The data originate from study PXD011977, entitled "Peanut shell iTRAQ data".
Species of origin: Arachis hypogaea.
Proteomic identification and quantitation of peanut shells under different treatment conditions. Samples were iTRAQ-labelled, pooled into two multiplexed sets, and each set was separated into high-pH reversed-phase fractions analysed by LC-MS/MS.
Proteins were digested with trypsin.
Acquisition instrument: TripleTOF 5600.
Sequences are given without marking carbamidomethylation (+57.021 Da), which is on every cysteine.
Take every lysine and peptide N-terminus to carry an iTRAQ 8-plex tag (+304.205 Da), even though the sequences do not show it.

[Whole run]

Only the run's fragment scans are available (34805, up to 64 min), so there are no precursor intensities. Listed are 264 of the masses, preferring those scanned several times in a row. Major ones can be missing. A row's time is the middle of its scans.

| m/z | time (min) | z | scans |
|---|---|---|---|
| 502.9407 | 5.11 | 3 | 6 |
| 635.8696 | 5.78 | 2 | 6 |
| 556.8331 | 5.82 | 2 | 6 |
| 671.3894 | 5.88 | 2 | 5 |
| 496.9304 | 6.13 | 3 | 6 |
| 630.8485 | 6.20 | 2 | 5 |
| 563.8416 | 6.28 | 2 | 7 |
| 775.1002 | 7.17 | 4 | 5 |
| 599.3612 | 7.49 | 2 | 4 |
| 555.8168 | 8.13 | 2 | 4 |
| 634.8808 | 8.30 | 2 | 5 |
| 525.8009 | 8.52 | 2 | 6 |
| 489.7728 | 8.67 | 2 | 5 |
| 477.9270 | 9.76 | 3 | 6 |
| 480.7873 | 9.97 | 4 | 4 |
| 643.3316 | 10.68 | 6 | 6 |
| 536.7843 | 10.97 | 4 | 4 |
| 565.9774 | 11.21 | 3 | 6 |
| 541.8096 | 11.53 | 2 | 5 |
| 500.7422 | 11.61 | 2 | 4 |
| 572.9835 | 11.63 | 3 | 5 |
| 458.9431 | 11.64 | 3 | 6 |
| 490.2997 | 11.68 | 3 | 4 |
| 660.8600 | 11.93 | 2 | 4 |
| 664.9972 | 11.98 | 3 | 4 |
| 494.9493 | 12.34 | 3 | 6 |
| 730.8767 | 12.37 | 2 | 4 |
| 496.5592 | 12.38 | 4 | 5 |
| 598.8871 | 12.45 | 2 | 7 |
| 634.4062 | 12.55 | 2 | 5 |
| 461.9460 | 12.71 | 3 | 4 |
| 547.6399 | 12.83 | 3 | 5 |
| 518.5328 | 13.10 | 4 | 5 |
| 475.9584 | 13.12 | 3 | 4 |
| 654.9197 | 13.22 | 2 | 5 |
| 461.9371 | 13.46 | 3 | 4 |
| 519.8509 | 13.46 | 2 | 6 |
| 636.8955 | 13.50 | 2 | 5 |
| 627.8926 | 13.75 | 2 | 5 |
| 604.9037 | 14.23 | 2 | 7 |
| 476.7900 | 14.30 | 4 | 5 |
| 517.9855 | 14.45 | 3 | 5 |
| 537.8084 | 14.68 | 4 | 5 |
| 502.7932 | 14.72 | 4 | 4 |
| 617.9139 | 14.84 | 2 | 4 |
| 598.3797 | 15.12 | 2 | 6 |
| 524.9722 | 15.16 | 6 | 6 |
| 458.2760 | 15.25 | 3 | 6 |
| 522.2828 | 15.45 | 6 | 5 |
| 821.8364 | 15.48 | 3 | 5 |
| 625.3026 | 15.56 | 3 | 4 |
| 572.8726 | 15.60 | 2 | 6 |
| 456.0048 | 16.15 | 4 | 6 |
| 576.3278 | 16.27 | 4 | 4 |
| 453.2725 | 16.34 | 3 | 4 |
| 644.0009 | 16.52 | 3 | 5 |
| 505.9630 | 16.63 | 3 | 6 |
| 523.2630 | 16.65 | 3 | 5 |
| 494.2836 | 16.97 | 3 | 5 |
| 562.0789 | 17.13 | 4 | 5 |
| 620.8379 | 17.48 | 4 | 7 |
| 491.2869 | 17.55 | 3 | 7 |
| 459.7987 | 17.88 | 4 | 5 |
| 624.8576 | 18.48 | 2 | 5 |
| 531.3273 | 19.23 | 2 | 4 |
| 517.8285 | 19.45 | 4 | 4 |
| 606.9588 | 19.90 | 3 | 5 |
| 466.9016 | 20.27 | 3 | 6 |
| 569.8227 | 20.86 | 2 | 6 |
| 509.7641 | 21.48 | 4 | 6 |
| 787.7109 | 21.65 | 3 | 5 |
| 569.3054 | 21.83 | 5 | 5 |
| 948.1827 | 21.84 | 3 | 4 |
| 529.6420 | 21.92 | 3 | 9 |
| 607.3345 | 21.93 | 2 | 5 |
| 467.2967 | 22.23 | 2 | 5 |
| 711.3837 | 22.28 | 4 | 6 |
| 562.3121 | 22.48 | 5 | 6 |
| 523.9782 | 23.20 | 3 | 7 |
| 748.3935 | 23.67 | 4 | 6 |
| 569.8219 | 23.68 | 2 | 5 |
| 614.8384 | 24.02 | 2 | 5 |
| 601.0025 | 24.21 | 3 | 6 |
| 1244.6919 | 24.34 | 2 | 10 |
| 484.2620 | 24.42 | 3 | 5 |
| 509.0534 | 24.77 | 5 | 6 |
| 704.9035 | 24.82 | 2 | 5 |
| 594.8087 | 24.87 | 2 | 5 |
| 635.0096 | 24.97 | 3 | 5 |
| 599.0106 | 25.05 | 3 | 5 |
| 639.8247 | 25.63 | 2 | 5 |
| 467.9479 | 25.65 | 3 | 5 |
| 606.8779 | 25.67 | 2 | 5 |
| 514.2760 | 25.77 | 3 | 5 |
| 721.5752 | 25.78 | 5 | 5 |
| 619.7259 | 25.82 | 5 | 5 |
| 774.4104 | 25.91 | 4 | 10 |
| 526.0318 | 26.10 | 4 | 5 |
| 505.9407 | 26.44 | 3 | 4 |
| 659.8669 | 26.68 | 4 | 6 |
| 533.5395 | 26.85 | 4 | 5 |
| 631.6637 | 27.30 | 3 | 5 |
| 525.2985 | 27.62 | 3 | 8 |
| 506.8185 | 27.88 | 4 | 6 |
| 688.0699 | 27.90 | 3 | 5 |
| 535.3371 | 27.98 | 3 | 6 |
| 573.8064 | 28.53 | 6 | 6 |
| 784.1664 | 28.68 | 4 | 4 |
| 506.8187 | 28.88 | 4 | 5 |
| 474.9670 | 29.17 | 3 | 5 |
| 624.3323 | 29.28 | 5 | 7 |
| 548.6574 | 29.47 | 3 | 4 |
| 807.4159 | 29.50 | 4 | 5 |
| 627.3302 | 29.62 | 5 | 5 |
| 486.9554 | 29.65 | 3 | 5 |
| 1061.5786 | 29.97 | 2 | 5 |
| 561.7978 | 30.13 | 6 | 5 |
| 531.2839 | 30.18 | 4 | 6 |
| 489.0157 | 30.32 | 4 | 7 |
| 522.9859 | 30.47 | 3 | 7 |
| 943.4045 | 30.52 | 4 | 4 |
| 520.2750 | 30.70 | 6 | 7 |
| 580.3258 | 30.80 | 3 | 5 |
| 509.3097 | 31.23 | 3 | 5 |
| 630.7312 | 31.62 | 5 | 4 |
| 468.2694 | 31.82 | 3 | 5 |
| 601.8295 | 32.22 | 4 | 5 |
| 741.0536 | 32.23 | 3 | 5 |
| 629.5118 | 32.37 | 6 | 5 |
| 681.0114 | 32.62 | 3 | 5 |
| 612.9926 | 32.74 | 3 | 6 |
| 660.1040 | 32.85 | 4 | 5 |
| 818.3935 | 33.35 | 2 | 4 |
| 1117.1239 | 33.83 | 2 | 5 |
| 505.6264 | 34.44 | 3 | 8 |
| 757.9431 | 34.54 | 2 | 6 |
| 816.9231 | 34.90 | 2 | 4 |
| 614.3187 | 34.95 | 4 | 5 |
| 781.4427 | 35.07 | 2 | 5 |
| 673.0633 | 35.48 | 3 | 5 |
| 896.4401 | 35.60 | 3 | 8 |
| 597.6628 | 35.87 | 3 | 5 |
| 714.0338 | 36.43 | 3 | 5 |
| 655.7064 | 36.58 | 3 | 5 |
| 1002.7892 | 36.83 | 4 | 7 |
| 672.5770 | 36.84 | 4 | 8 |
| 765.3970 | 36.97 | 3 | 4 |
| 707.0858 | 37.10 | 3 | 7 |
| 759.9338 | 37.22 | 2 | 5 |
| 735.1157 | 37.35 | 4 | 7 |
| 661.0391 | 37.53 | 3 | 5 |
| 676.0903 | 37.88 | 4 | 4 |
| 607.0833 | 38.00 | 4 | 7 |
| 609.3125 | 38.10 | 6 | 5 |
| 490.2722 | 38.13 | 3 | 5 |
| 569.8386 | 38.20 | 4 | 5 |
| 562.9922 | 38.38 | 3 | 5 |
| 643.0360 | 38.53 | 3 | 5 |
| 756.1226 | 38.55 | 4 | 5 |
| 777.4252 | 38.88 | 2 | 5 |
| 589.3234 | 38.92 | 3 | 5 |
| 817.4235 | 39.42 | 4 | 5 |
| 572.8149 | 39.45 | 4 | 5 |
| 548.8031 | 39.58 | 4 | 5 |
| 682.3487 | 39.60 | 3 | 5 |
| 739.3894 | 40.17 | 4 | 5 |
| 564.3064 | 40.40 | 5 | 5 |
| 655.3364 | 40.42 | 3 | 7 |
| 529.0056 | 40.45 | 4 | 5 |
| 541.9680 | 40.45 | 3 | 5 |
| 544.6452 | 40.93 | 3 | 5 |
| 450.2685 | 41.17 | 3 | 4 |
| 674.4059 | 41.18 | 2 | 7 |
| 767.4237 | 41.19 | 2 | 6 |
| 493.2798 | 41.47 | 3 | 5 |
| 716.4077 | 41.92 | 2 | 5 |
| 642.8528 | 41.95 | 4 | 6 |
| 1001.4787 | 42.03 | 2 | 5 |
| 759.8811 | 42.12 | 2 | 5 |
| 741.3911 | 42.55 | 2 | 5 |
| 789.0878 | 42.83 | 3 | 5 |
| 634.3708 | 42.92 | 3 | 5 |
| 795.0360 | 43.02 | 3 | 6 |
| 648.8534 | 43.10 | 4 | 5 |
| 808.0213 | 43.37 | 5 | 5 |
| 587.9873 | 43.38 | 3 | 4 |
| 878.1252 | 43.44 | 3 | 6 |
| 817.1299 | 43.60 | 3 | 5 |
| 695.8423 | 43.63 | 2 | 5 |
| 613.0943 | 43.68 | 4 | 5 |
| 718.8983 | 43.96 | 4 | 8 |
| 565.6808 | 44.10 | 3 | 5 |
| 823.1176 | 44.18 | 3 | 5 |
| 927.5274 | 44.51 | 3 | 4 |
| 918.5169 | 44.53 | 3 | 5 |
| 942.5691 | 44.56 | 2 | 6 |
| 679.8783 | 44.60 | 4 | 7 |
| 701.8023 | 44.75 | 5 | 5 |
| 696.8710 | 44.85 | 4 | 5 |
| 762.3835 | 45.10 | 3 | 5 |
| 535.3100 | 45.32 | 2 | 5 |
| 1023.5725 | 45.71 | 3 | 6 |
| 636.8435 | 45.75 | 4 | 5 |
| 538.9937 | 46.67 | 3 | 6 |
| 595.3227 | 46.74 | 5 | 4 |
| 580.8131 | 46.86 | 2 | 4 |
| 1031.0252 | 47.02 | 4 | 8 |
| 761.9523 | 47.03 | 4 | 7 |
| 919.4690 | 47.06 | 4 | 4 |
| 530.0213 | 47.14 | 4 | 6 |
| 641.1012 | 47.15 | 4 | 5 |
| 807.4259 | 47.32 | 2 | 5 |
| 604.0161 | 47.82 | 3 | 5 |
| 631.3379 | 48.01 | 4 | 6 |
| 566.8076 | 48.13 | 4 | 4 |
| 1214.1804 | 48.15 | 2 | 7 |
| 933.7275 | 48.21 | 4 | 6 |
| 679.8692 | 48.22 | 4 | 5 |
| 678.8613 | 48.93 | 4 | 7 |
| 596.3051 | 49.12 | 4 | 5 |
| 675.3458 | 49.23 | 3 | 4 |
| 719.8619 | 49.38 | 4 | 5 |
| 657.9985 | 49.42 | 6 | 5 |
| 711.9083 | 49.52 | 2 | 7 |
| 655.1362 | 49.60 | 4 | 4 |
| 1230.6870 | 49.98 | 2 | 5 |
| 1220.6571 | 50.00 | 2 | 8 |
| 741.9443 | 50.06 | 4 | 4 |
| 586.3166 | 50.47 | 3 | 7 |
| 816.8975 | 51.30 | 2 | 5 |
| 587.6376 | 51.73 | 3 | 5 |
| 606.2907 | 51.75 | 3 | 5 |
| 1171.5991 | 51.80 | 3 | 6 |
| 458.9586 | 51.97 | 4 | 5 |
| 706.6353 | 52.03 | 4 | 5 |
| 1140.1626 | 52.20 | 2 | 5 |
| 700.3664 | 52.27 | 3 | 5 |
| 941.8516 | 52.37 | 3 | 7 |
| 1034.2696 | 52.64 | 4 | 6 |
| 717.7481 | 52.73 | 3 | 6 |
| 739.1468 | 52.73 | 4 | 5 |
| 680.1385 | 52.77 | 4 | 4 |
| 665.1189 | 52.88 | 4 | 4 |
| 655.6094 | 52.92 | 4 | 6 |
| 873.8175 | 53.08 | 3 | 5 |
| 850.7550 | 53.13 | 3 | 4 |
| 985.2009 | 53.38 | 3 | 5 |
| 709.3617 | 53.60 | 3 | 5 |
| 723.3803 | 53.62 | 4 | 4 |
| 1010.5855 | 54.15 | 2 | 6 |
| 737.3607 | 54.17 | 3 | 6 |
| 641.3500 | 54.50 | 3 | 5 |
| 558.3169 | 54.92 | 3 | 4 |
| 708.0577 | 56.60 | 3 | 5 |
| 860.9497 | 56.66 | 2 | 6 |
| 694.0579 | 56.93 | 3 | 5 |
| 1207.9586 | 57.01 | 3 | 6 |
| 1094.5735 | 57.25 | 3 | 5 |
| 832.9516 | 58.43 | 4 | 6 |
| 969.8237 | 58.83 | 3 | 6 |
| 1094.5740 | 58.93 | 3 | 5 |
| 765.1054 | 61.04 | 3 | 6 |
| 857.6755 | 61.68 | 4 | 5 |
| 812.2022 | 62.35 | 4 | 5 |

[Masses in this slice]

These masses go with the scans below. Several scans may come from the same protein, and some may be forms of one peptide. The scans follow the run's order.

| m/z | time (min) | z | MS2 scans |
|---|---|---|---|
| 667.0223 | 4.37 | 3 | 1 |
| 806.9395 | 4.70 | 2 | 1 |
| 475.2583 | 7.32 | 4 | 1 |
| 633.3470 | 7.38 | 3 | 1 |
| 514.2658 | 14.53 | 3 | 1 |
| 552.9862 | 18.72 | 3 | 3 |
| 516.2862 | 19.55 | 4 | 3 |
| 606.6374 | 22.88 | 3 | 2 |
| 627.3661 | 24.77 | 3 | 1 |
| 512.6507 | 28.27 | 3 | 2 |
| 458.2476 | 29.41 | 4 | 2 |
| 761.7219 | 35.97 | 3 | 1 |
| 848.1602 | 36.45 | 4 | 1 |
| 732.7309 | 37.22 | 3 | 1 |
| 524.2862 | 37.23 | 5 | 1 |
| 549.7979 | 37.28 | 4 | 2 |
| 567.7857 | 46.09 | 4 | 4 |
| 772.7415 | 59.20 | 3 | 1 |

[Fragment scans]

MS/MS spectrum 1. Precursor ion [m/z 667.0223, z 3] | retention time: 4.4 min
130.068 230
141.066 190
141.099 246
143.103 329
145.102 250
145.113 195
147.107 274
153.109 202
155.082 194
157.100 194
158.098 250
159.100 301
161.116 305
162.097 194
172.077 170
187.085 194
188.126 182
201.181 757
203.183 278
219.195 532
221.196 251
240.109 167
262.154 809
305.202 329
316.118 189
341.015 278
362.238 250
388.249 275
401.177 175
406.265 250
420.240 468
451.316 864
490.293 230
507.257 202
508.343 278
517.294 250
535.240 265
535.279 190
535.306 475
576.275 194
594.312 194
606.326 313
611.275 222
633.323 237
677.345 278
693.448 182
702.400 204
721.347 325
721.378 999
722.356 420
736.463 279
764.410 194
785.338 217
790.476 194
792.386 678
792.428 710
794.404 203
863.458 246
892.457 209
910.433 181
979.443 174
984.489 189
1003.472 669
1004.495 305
Annotated peaks: no assignments
Peptide candidates: no reliable match

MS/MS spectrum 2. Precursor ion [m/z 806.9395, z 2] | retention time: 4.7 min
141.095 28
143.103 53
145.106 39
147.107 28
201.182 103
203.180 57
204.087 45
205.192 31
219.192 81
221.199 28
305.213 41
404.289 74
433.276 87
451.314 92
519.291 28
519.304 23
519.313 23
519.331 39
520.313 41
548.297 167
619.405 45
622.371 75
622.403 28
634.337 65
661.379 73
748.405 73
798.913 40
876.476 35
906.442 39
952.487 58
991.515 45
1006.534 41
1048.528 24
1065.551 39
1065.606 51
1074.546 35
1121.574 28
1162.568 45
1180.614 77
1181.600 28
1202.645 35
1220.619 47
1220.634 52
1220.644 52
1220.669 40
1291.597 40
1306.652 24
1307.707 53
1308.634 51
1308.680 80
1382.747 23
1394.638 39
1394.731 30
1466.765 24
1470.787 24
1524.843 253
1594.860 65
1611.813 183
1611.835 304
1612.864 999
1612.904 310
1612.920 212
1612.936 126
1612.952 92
Annotated peaks:
ion	m/z
y1 +K	451.314
y3 +GN	622.371
y6 +SQD	952.487
y8 +DL	1180.614
b1 +Q	433.276
b2 +D	548.297
b3 +L	661.379
b4 +S	748.405
b5 +Q	876.476
b6 +D	991.515
b7 +G	1048.528
b8 +N	1162.568
a2	520.313
tag ion	305.213
Peptide candidates: {"QDLSQDGNK": "99%"}
From: aspartate-semialdehyde dehydrogenase (Ahy_A03g010781, A0A445DNJ6)

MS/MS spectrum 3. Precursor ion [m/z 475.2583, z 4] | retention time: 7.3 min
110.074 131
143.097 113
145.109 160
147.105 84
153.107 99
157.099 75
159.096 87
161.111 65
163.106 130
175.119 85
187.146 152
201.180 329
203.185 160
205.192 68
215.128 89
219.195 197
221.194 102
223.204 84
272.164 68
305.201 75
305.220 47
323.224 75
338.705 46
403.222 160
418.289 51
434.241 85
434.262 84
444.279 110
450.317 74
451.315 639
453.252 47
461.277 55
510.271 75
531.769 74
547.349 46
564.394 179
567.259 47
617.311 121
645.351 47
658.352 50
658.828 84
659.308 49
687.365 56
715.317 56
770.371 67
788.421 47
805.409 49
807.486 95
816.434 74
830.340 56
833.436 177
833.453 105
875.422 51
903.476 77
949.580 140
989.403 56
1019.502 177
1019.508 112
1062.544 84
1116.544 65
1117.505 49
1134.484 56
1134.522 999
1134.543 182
Annotated peaks:
ion	m/z
y1 +K	451.315
y2 +L	564.394
b4	833.436
b6 +AD	1019.508
b7 +D	1134.543
b8++ +V	617.311
b3-NH3	687.365
b7-H2O	1116.544
b7-NH3	1117.505
b9-H2O++	658.828
b9-NH3++	659.308
Peptide candidates: {"RENEADDVTLK": "85%"}
From: Enoyl reductase (ER) domain-containing protein (Ahy_B03g063593, A0A444ZXU4)

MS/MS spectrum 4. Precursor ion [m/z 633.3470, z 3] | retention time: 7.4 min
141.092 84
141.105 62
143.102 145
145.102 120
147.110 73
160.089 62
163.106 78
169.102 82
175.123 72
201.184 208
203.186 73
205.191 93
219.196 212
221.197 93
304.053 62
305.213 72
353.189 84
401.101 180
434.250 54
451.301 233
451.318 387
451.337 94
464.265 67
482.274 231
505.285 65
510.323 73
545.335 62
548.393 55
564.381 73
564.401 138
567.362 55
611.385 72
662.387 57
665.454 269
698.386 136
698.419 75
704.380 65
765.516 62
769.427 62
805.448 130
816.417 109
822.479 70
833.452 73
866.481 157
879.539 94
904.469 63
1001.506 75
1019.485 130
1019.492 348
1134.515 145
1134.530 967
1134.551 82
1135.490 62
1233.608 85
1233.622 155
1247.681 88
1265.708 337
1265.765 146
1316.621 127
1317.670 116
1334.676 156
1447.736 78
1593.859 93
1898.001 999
Same neutral mass as scan 3, at another charge and at about the same time. Recurring here: scan 3's b4, b6, b7, y1 and y2.
Annotated peaks:
ion	m/z
y1 +K	451.318
y2 +L	564.401
y3 +T	665.454
y5 +DV	879.539
b4	833.452
b5 +A	904.469
b6 +D	1019.492
b7 +D	1134.530
b8 +V	1233.608
b10 +TL	1447.736
b4-NH3	816.417
b6-H2O	1001.506
b9-H2O	1316.621
a4	805.448
tag ion	305.213
Peptide candidates: {"RENEADDVTLK": "95%"}
From: Enoyl reductase (ER) domain-containing protein (Ahy_B03g063593, A0A444ZXU4)

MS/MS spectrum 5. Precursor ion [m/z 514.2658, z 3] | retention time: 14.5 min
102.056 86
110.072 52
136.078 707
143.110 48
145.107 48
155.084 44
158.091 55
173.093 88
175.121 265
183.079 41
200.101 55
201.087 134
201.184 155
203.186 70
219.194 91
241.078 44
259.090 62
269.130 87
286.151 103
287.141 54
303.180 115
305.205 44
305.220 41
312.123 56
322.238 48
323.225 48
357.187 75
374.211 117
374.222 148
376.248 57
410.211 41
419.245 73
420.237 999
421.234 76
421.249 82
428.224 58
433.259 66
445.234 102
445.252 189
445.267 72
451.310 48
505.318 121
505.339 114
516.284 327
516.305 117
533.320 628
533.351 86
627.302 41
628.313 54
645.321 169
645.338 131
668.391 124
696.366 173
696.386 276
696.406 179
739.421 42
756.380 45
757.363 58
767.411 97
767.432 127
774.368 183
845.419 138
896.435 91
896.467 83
Annotated peaks:
ion	m/z
y1 +R	175.121
y2 +Q	303.180
y3 +A	374.211
y4 +A	445.252
y5 +A	516.284
y6 +E	645.338
y7 +E	774.368
y8 +A	845.419
b1 +D	420.237
b2 +L	533.320
b3 +Y	696.386
b4 +A	767.432
b5 +E	896.467
y1-NH3	158.091
y2-NH3	286.151
y3-NH3	357.187
y4-NH3	428.224
y6-NH3	628.313
y7-NH3	757.363
a3	668.391
AE-CO internal	173.093
AE internal	201.087
immonium E	102.056
immonium Y	136.078
Peptide candidates: {"DLYAEEAAAQR": "99%"}
From: methionine--tRNA ligase (Ahy_A03g016141, A0A445E2D4)

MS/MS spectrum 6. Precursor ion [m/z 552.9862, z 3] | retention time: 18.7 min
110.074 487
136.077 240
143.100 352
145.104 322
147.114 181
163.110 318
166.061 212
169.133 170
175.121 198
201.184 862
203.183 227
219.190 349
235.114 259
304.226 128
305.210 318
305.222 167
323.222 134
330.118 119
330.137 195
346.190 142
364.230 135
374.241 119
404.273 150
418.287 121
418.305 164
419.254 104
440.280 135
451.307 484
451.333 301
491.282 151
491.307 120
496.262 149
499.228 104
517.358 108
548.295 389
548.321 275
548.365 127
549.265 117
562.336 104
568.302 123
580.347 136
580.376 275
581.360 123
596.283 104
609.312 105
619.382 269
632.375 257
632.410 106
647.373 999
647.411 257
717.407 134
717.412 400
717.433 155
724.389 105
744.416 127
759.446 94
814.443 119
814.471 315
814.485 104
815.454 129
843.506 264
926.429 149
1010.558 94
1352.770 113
Annotated peaks:
ion	m/z
y1 +K	451.307
y2 +E	580.347
y3 +H	717.412
y4 +P	814.471
b1 +W	491.282
b2 +G	548.321
b3 +V	647.373
b4 +P	744.416
b5 +V	843.506
y2-H2O	562.336
a3	619.382
immonium H	110.074
tag ion	305.210
Peptide candidates: {"WGVPVPHEK": "95%"}
From: methionine--tRNA ligase (Ahy_A03g016141, A0A445E2D4)

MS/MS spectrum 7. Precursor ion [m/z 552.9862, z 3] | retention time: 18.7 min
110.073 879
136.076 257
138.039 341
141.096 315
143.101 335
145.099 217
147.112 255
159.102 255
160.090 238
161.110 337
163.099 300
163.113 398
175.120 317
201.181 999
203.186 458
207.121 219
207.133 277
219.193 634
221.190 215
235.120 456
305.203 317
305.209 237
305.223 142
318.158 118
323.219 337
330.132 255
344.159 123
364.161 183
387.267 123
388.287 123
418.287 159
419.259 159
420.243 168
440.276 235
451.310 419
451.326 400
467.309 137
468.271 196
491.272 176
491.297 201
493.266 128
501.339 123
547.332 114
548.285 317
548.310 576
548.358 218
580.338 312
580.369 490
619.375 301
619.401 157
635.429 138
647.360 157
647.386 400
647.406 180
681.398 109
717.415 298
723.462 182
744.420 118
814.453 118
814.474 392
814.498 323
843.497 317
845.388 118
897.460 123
The same precursor as scan 6 and at about the same time. Recurring here: that scan's b2, b3, b4, b5, y1, y3 and y4.
Annotated peaks:
ion	m/z
y1 +K	451.310
y2 +E	580.369
y3 +H	717.415
y4 +P	814.474
b1 +W	491.297
b2 +G	548.310
b3 +V	647.386
b4 +P	744.420
b5 +V	843.497
a3	619.375
PHE internal	364.161
immonium H	110.073
tag ion	305.209
Peptide candidates: {"WGVPVPHEK": "99%"}
From: methionine--tRNA ligase (Ahy_A03g016141, A0A445E2D4)

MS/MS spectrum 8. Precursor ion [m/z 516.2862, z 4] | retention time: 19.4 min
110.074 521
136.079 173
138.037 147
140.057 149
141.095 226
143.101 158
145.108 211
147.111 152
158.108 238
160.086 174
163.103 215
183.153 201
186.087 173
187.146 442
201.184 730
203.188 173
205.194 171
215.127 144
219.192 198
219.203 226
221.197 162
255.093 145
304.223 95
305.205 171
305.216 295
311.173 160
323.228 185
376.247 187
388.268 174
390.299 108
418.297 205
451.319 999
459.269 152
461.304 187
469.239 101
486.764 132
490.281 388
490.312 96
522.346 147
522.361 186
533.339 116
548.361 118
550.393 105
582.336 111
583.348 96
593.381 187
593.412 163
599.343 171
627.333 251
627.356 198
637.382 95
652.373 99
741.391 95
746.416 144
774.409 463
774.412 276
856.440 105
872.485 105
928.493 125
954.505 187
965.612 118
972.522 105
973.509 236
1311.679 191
Annotated peaks:
ion	m/z
y1 +K	451.319
b1 +A	376.247
b3 +NH	627.356
b4 +F	774.412
b6 +PT	972.522
b6++	486.764
b9 +PLE	1311.679
b6-H2O	954.505
immonium H	110.074
tag ion	305.216
Peptide candidates: {"ANHFPTPLEVSNK": "95%"}
From: aspartate-semialdehyde dehydrogenase (Ahy_A03g010781, A0A445DNJ6)

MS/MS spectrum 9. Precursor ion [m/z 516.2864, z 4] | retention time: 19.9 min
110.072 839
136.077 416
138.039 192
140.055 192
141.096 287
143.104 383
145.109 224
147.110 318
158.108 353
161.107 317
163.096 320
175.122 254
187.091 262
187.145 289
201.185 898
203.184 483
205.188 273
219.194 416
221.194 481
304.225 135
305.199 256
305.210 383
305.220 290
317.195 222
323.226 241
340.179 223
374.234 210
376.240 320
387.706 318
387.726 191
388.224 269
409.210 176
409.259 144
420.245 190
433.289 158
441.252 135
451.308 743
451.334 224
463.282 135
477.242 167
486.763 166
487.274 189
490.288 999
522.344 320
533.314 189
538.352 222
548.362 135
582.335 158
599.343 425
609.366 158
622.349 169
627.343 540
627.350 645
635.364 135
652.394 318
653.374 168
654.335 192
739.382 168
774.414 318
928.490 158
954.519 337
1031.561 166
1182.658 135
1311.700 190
Same precursor as scan 8 and at about the same time. Shared peaks include scan 8's b3, b4, b6++ and b9.
Annotated peaks:
ion	m/z
y3 +SNK	652.394
y4++ +V	376.240
b2 +AN	490.288
b3 +H	627.350
b4 +F	774.414
b6++ +PT	486.763
b8 +PL	1182.658
b9 +E	1311.700
y3-NH3	635.364
b6-H2O	954.519
immonium H	110.072
tag ion	305.210
Peptide candidates: {"ANHFPTPLEVSNK": "98%"}
From: aspartate-semialdehyde dehydrogenase (Ahy_A03g010781, A0A445DNJ6)

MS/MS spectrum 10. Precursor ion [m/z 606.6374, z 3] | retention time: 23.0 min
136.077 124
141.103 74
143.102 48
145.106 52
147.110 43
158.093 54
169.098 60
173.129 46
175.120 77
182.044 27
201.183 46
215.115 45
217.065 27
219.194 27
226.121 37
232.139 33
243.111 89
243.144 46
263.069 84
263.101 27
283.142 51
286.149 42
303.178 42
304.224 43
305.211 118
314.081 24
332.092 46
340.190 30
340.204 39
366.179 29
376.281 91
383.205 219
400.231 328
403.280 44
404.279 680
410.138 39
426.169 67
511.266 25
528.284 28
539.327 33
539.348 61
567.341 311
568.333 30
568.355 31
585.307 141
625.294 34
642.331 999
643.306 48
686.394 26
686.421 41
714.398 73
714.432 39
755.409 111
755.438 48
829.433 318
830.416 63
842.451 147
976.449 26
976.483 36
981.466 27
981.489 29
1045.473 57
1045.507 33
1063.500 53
Annotated peaks:
ion	m/z
y1 +R	175.120
y2 +G	232.139
y3 +A	303.178
y4 +P	400.231
y5 +Q	528.284
y6 +G	585.307
y7 +G	642.331
y8 +I	755.409
y9 +S	842.451
b1 +V	404.279
b2 +Y	567.341
b3 +F	714.398
b4 +D	829.433
b5 +M(+15.99)	976.483
b6 +S	1063.500
y1-NH3	158.093
y2-NH3	215.115
y3-NH3	286.149
y4-NH3	383.205
y5-NH3	511.266
y7-NH3	625.294
b6-H2O	1045.507
a1	376.281
a2	539.348
a3	686.421
DM(+15.99) internal	263.069
FD internal	263.101
FDM(+15.99) internal	410.138
immonium Y	136.077
tag ion	305.211
Peptide candidates: {"VYFDM(+15.99)SIGGQPAGR": "99%"}
From: Peptidyl-prolyl cis-trans isomerase (CYC, G9HPX8)

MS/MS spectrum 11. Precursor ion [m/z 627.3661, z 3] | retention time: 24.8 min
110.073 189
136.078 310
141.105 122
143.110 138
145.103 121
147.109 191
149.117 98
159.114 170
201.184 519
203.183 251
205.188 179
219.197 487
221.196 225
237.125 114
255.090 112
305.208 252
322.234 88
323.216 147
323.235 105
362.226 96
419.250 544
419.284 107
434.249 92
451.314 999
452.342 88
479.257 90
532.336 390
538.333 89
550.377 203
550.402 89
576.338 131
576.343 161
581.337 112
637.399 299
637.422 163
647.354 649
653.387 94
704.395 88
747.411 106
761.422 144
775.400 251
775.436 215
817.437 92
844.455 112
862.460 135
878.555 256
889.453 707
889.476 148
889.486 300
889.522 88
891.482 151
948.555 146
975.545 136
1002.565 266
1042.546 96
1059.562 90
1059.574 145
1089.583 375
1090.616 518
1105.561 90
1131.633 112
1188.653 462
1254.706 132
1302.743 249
Annotated peaks:
ion	m/z
y1 +K	451.314
y2 +V	550.377
y3 +S	637.422
y6 +GAL	878.555
b1 +N	419.250
b2 +L	532.336
b3 +D	647.354
b4 +Q	775.436
b5 +N	889.476
b6 +I	1002.565
b7 +G	1059.574
b7-NH3	1042.546
tag ion	305.208
Peptide candidates: {"NLDQNIGALSVK": "99%"}
From: NADP-dependent oxidoreductase domain-containing protein (Ahy_A06g027506, A0A445CNX1)
Likely co-fragmented peptide: RDGQTLNVLVTYDANSK/4 at m/z 626.34, with b2 576.338, b5 862.460, b6 975.545, b7 1089.583, b8 1188.653

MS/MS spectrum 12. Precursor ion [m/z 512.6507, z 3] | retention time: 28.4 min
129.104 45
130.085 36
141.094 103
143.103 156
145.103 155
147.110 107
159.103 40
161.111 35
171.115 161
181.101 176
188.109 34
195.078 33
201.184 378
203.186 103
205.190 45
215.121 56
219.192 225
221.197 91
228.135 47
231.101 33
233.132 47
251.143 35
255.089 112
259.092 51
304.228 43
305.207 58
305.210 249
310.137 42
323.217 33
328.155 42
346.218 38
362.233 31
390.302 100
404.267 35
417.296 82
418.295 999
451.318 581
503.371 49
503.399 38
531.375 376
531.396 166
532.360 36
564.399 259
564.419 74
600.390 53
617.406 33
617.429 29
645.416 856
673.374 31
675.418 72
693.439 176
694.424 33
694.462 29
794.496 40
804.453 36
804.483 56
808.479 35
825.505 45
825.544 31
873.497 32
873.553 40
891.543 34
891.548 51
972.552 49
Annotated peaks:
ion	m/z
y1 +K	451.318
y2 +L	564.399
y3 +E	693.439
y4 +T	794.496
y5 +P	891.543
b1 +L	418.295
b2 +L	531.375
b3 +N	645.416
b6 +PTE	972.552
y3-H2O	675.418
b5-H2O	825.505
a1	390.302
a3	617.429
LN internal	228.135
tag ion	305.210
Peptide candidates: {"LLNPTELK": "99%"}
From: methionine--tRNA ligase (Ahy_A03g016141, A0A445E2D4)

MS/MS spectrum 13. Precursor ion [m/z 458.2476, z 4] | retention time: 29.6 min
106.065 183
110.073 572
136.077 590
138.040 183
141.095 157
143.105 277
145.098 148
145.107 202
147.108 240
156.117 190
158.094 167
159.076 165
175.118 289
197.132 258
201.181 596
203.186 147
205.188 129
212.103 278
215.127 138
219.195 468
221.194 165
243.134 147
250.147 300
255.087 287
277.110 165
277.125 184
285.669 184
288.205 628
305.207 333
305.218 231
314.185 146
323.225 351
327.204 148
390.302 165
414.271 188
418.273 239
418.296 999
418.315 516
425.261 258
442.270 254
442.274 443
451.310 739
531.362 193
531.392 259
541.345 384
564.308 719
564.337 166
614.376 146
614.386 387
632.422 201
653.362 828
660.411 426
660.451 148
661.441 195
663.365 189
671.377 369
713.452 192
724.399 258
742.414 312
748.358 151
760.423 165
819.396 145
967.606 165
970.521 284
Annotated peaks: no assignments
Peptide candidates: no peptide assigned

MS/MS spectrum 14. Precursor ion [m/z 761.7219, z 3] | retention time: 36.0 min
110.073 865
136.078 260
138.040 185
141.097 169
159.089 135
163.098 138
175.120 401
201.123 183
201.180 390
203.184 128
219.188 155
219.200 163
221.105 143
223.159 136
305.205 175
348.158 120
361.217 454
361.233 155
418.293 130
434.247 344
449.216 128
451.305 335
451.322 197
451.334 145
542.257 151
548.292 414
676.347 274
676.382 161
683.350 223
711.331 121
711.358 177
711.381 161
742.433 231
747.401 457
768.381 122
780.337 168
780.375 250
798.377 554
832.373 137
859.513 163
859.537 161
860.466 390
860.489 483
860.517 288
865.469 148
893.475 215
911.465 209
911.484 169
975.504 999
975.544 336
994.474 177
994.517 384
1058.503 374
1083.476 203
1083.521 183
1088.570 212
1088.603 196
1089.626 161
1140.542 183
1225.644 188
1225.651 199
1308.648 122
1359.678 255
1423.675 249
Annotated peaks:
ion	m/z
y1 +R	175.120
y3 +SV	361.217
y6 +SLD	676.347
y7 +A	747.401
y8 +L	860.489
y9 +D	975.504
y10 +L	1088.603
y11 +H	1225.651
b1 +E	434.247
b2 +N	548.292
b3 +Y	711.358
b4 +S	798.377
b5 +I	911.484
b6 +M(+15.99)	1058.503
b8 +HL	1308.648
b9 +D	1423.675
b4-H2O	780.375
b5-H2O	893.475
b9-CH4SO	1359.678
a3	683.350
SI internal	201.123
SIM(+15.99) internal	348.158
immonium H	110.073
immonium Y	136.078
Peptide candidates: {"ENYSIM(+15.99)HLDLASLDSVR": "99%"}
From: NADPH-protochlorophyllide oxidoreductase (Ahy_A08g040226, A0A445BZ81)

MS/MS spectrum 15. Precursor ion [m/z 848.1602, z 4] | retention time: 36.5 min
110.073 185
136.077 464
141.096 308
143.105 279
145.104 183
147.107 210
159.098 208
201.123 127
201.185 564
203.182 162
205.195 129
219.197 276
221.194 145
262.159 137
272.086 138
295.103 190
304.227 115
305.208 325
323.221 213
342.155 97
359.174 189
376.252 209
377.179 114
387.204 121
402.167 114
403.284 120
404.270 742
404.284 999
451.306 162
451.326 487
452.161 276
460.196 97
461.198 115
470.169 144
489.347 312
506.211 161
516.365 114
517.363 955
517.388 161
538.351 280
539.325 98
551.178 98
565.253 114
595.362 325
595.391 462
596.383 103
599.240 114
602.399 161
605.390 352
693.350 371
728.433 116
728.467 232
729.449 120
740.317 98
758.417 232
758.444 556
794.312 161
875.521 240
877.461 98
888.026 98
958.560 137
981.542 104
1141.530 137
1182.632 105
Annotated peaks:
ion	m/z
y1 +K	451.326
y2 +S	538.351
y3 +G	595.362
y4 +Y	758.444
y6 +SI	958.560
b1 +V	404.284
b2 +I	517.363
b4 +PN	728.467
b5 +F	875.521
PNF internal	359.174
PNFM(+15.99) internal	506.211
immonium Y	136.077
Peptide candidates: {"VIPNFM(+15.99)CQGGDFTAGN(+0.98)GTGGESIYGSK": "45%", "VIPNFM(+15.99)CQGGDFTAGNGTGGESIYGSK with an M+1 precursor": "35%", "VIPN(+0.98)FM(+15.99)CQGGDFTAGNGTGGESIYGSK": "5%"}
From: Peptidyl-prolyl cis-trans isomerase (CYC, G9HPX8)

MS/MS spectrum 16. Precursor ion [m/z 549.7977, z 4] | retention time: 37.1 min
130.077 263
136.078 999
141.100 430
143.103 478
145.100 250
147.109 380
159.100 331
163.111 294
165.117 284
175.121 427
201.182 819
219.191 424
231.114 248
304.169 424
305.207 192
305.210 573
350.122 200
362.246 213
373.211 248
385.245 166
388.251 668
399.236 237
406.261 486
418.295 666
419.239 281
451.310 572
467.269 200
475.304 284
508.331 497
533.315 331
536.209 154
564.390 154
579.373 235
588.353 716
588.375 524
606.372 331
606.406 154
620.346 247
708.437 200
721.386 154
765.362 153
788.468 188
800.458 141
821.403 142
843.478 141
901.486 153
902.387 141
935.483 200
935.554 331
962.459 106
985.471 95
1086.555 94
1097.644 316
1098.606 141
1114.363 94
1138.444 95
Annotated peaks:
ion	m/z
y1 +K	451.310
y2 +G	508.331
y3 +A	579.373
b1 +T	406.261
b3 +IS	606.372
b6 +VTE	935.554
b7 +Y	1098.606
b3-H2O	588.375
b5-H2O	788.468
immonium Y	136.078
tag ion	305.210
Peptide candidates: {"TISVTEYLNYEAGK": "99%"}
From: methionine--tRNA ligase (Ahy_A03g016141, A0A445E2D4)

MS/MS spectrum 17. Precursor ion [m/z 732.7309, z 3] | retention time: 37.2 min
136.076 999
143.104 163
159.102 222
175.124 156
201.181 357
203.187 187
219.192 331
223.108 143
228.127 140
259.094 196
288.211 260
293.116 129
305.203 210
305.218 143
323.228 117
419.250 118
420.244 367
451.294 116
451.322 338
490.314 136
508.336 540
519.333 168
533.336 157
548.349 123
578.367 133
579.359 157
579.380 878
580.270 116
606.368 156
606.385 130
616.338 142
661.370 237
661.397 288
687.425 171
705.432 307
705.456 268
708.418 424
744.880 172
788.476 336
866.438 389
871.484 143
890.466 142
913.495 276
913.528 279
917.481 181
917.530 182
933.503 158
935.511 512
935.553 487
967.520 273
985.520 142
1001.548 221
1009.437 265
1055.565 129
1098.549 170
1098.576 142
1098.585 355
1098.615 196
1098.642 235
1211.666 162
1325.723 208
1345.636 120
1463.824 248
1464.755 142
Same neutral mass as scan 16, in a different charge state and at about the same time. Recurring here: scan 16's b3, b6, b7, y1, y2 and y3.
Annotated peaks:
ion	m/z
y1 +K	451.322
y2 +G	508.336
y3 +A	579.380
y4 +E	708.418
y5 +Y	871.484
y6 +N	985.520
y7 +L	1098.615
b3 +TIS	606.385
b4 +V	705.456
b6 +TE	935.553
b7 +Y	1098.585
b8 +L	1211.666
b9 +N	1325.723
y6-H2O	967.520
b4-H2O	687.425
b5-H2O	788.476
b6-H2O	917.530
EY internal	293.116
immonium Y	136.076
Peptide candidates: {"TISVTEYLNYEAGK": "99%"}
From: methionine--tRNA ligase (Ahy_A03g016141, A0A445E2D4)

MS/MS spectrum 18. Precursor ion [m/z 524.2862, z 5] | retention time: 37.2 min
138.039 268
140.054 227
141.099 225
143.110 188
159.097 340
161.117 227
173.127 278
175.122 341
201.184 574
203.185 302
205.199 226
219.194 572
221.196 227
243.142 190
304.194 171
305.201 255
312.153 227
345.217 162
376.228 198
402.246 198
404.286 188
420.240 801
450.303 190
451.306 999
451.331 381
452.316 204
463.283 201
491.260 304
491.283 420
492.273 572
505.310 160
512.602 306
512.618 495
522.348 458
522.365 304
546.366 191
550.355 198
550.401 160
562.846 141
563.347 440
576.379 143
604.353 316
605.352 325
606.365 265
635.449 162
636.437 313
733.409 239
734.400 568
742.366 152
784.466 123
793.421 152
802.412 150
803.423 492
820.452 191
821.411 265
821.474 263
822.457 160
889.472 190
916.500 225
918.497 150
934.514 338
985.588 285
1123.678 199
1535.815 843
Annotated peaks: no assignments
Peptide candidates: unidentified

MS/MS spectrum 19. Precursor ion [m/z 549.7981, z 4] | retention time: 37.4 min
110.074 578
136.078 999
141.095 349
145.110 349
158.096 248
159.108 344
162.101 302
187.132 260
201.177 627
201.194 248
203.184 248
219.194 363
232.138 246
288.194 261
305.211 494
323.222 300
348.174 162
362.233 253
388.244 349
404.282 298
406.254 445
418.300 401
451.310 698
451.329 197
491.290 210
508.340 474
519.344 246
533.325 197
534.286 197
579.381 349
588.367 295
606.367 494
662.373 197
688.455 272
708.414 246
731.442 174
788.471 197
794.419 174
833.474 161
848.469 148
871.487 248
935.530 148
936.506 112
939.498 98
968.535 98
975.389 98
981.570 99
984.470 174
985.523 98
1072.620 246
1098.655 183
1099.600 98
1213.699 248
The same precursor as scan 16 and at about the same time. Recurring here: that scan's b1, b3, y1, y2 and y3.
Annotated peaks:
ion	m/z
y1 +K	451.310
y2 +G	508.340
y3 +A	579.381
y4 +E	708.414
y5 +Y	871.487
y6 +N	985.523
b1 +T	406.254
b2 +I	519.344
b3 +S	606.367
b6 +VTE	935.530
b3-H2O	588.367
b5-H2O	788.471
immonium Y	136.078
tag ion	305.211
Peptide candidates: {"TISVTEYLNYEAGK": "99%"}
From: methionine--tRNA ligase (Ahy_A03g016141, A0A445E2D4)

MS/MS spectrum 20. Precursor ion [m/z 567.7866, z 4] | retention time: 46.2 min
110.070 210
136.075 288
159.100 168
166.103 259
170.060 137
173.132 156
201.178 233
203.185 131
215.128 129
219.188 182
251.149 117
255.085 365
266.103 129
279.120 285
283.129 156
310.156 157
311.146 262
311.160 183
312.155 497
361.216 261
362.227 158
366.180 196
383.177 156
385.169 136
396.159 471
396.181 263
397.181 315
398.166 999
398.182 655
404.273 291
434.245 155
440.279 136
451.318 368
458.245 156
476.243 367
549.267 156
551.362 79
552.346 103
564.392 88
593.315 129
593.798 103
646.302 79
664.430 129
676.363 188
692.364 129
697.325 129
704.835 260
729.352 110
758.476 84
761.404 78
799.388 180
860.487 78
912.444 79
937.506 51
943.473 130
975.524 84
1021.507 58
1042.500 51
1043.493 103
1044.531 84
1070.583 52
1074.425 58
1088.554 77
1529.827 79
Relative to scan 14, this peptide measures about 15.03 Da lighter. Recurring here: scan 14's b1, y3, y6, y8 and y9. Shifted by that mass: scan 14's b6 to 1043.493.
Annotated peaks:
ion	m/z
y3 +SVR	361.216
y4 +D	476.243
y6 +SL	676.363
y8 +LA	860.487
y9 +D	975.524
b1 +E	434.245
b4 +N(+0.98)YS	799.388
b5 +I	912.444
b6 +M	1043.493
b9++ +HLD	704.835
y4-H2O	458.245
y10-H2O	1070.583
immonium H	110.070
immonium Y	136.075
Peptide candidates: {"EN(+0.98)YSIMHLDLASLDSVR": "90%"}
From: NADPH-protochlorophyllide oxidoreductase (Ahy_A08g040226, A0A445BZ81)

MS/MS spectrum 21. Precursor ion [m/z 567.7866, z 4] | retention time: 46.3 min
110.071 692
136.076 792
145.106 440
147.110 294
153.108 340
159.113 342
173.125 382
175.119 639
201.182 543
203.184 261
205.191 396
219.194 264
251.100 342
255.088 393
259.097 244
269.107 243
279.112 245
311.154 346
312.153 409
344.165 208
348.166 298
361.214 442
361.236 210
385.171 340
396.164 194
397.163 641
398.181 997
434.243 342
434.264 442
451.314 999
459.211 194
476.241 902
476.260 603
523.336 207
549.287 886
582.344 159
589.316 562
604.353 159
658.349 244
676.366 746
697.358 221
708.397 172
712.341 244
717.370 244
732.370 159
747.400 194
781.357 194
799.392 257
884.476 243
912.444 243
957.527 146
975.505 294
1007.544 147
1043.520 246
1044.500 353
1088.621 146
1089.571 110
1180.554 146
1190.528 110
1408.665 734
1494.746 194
The same precursor as scan 20 and at about the same time. Shared peaks include that scan's b4, b5, y3, y4, y6 and y9.
Annotated peaks:
ion	m/z
y1 +R	175.119
y3 +SV	361.214
y4 +D	476.241
y5 +L	589.316
y6 +S	676.366
y7 +A	747.400
y9 +DL	975.505
b2 +EN(+0.98)	549.287
b3 +Y	712.341
b4 +S	799.392
b5 +I	912.444
b6 +M	1043.520
b7 +H	1180.554
b9 +LD	1408.665
y4-NH3	459.211
y6-H2O	658.349
b4-H2O	781.357
immonium H	110.071
immonium Y	136.076
Peptide candidates: {"EN(+0.98)YSIMHLDLASLDSVR": "98%"}
From: NADPH-protochlorophyllide oxidoreductase (Ahy_A08g040226, A0A445BZ81)

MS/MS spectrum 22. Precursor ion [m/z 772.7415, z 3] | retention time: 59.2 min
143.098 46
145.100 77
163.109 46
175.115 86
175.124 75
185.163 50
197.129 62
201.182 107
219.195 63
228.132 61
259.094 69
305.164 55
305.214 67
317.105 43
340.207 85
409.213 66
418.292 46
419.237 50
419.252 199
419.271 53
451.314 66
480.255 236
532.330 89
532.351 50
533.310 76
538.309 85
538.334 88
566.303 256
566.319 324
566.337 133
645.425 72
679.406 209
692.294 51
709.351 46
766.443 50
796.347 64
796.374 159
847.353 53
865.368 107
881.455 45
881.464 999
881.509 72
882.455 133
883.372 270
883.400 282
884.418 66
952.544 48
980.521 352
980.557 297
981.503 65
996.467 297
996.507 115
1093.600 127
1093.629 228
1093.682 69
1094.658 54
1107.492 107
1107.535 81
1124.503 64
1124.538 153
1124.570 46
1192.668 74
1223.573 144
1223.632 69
Annotated peaks:
ion	m/z
y1 +R	175.115
y3 +SF	409.213
y4 +A	480.255
y7 +SND	796.347
y8 +S	883.400
y9 +L	996.467
y10 +Q	1124.538
y11 +V	1223.573
b1 +N	419.252
b2 +F	566.319
b3 +I	679.406
b4 +S	766.443
b5 +D	881.464
b6 +V	980.521
b7 +I	1093.629
b8 +V	1192.668
y2-NH3	305.164
y6-NH3	692.294
y8-H2O	865.368
y10-NH3	1107.492
a2	538.334
VQ internal	228.132
SND internal	317.105
Peptide candidates: {"NFISDVIVQLSSNDASFR": "99%"}
From: methionine--tRNA ligase (Ahy_A03g016141, A0A445E2D4)

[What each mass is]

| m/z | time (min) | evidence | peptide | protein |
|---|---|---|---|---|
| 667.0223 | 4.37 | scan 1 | unassigned | - |
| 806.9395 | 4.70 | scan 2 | QDLSQDGNK | aspartate-semialdehyde dehydrogenase (A0A445DNJ6) |
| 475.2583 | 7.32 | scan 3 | RENEADDVTLK | Enoyl reductase (ER) domain-containing protein (A0A444ZXU4) |
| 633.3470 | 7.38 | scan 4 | RENEADDVTLK | Enoyl reductase (ER) domain-containing protein (A0A444ZXU4) |
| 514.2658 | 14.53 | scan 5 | DLYAEEAAAQR | methionine--tRNA ligase (A0A445E2D4) |
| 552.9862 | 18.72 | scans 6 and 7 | WGVPVPHEK | methionine--tRNA ligase (A0A445E2D4) |
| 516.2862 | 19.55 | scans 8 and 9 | ANHFPTPLEVSNK | aspartate-semialdehyde dehydrogenase (A0A445DNJ6) |
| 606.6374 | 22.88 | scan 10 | VYFDM(+15.99)SIGGQPAGR | CYC |
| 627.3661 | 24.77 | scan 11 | NLDQNIGALSVK | NADP-dependent oxidoreductase domain-containing protein (A0A445CNX1) |
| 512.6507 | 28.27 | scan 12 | LLNPTELK | methionine--tRNA ligase (A0A445E2D4) |
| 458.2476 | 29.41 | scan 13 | unassigned | - |
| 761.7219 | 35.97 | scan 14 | ENYSIM(+15.99)HLDLASLDSVR | NADPH-protochlorophyllide oxidoreductase (A0A445BZ81) |
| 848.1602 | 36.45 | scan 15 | VIPNFM(+15.99)CQGGDFTAGN(+0.98)GTGGESIYGSK (uncertain) | CYC |
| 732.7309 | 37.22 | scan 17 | TISVTEYLNYEAGK | methionine--tRNA ligase (A0A445E2D4) |
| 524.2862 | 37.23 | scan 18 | unassigned | - |
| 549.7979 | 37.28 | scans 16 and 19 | TISVTEYLNYEAGK | methionine--tRNA ligase (A0A445E2D4) |
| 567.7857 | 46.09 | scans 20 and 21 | EN(+0.98)YSIMHLDLASLDSVR | NADPH-protochlorophyllide oxidoreductase (A0A445BZ81) |
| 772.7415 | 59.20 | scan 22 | NFISDVIVQLSSNDASFR | methionine--tRNA ligase (A0A445E2D4) |

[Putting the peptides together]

- Scans 2, 8 and 9: 2 peptides of aspartate-semialdehyde dehydrogenase (Ahy_A03g010781, A0A445DNJ6). These scans cover residues 319-331 and 341-349 of its 376 residues.
- Scans 5, 6, 7, 12, 16, 17, 19 and 22: 5 peptides of methionine--tRNA ligase (Ahy_A03g016141, A0A445E2D4). These scans cover residues 239-246, 314-322, 393-406, 1042-1059 and 1973-1983 of its 2009 residues.
- Scans 10 and 15: 2 peptides of Peptidyl-prolyl cis-trans isomerase (CYC, G9HPX8). These scans cover residues 6-19 and 63-89 of its 172 residues.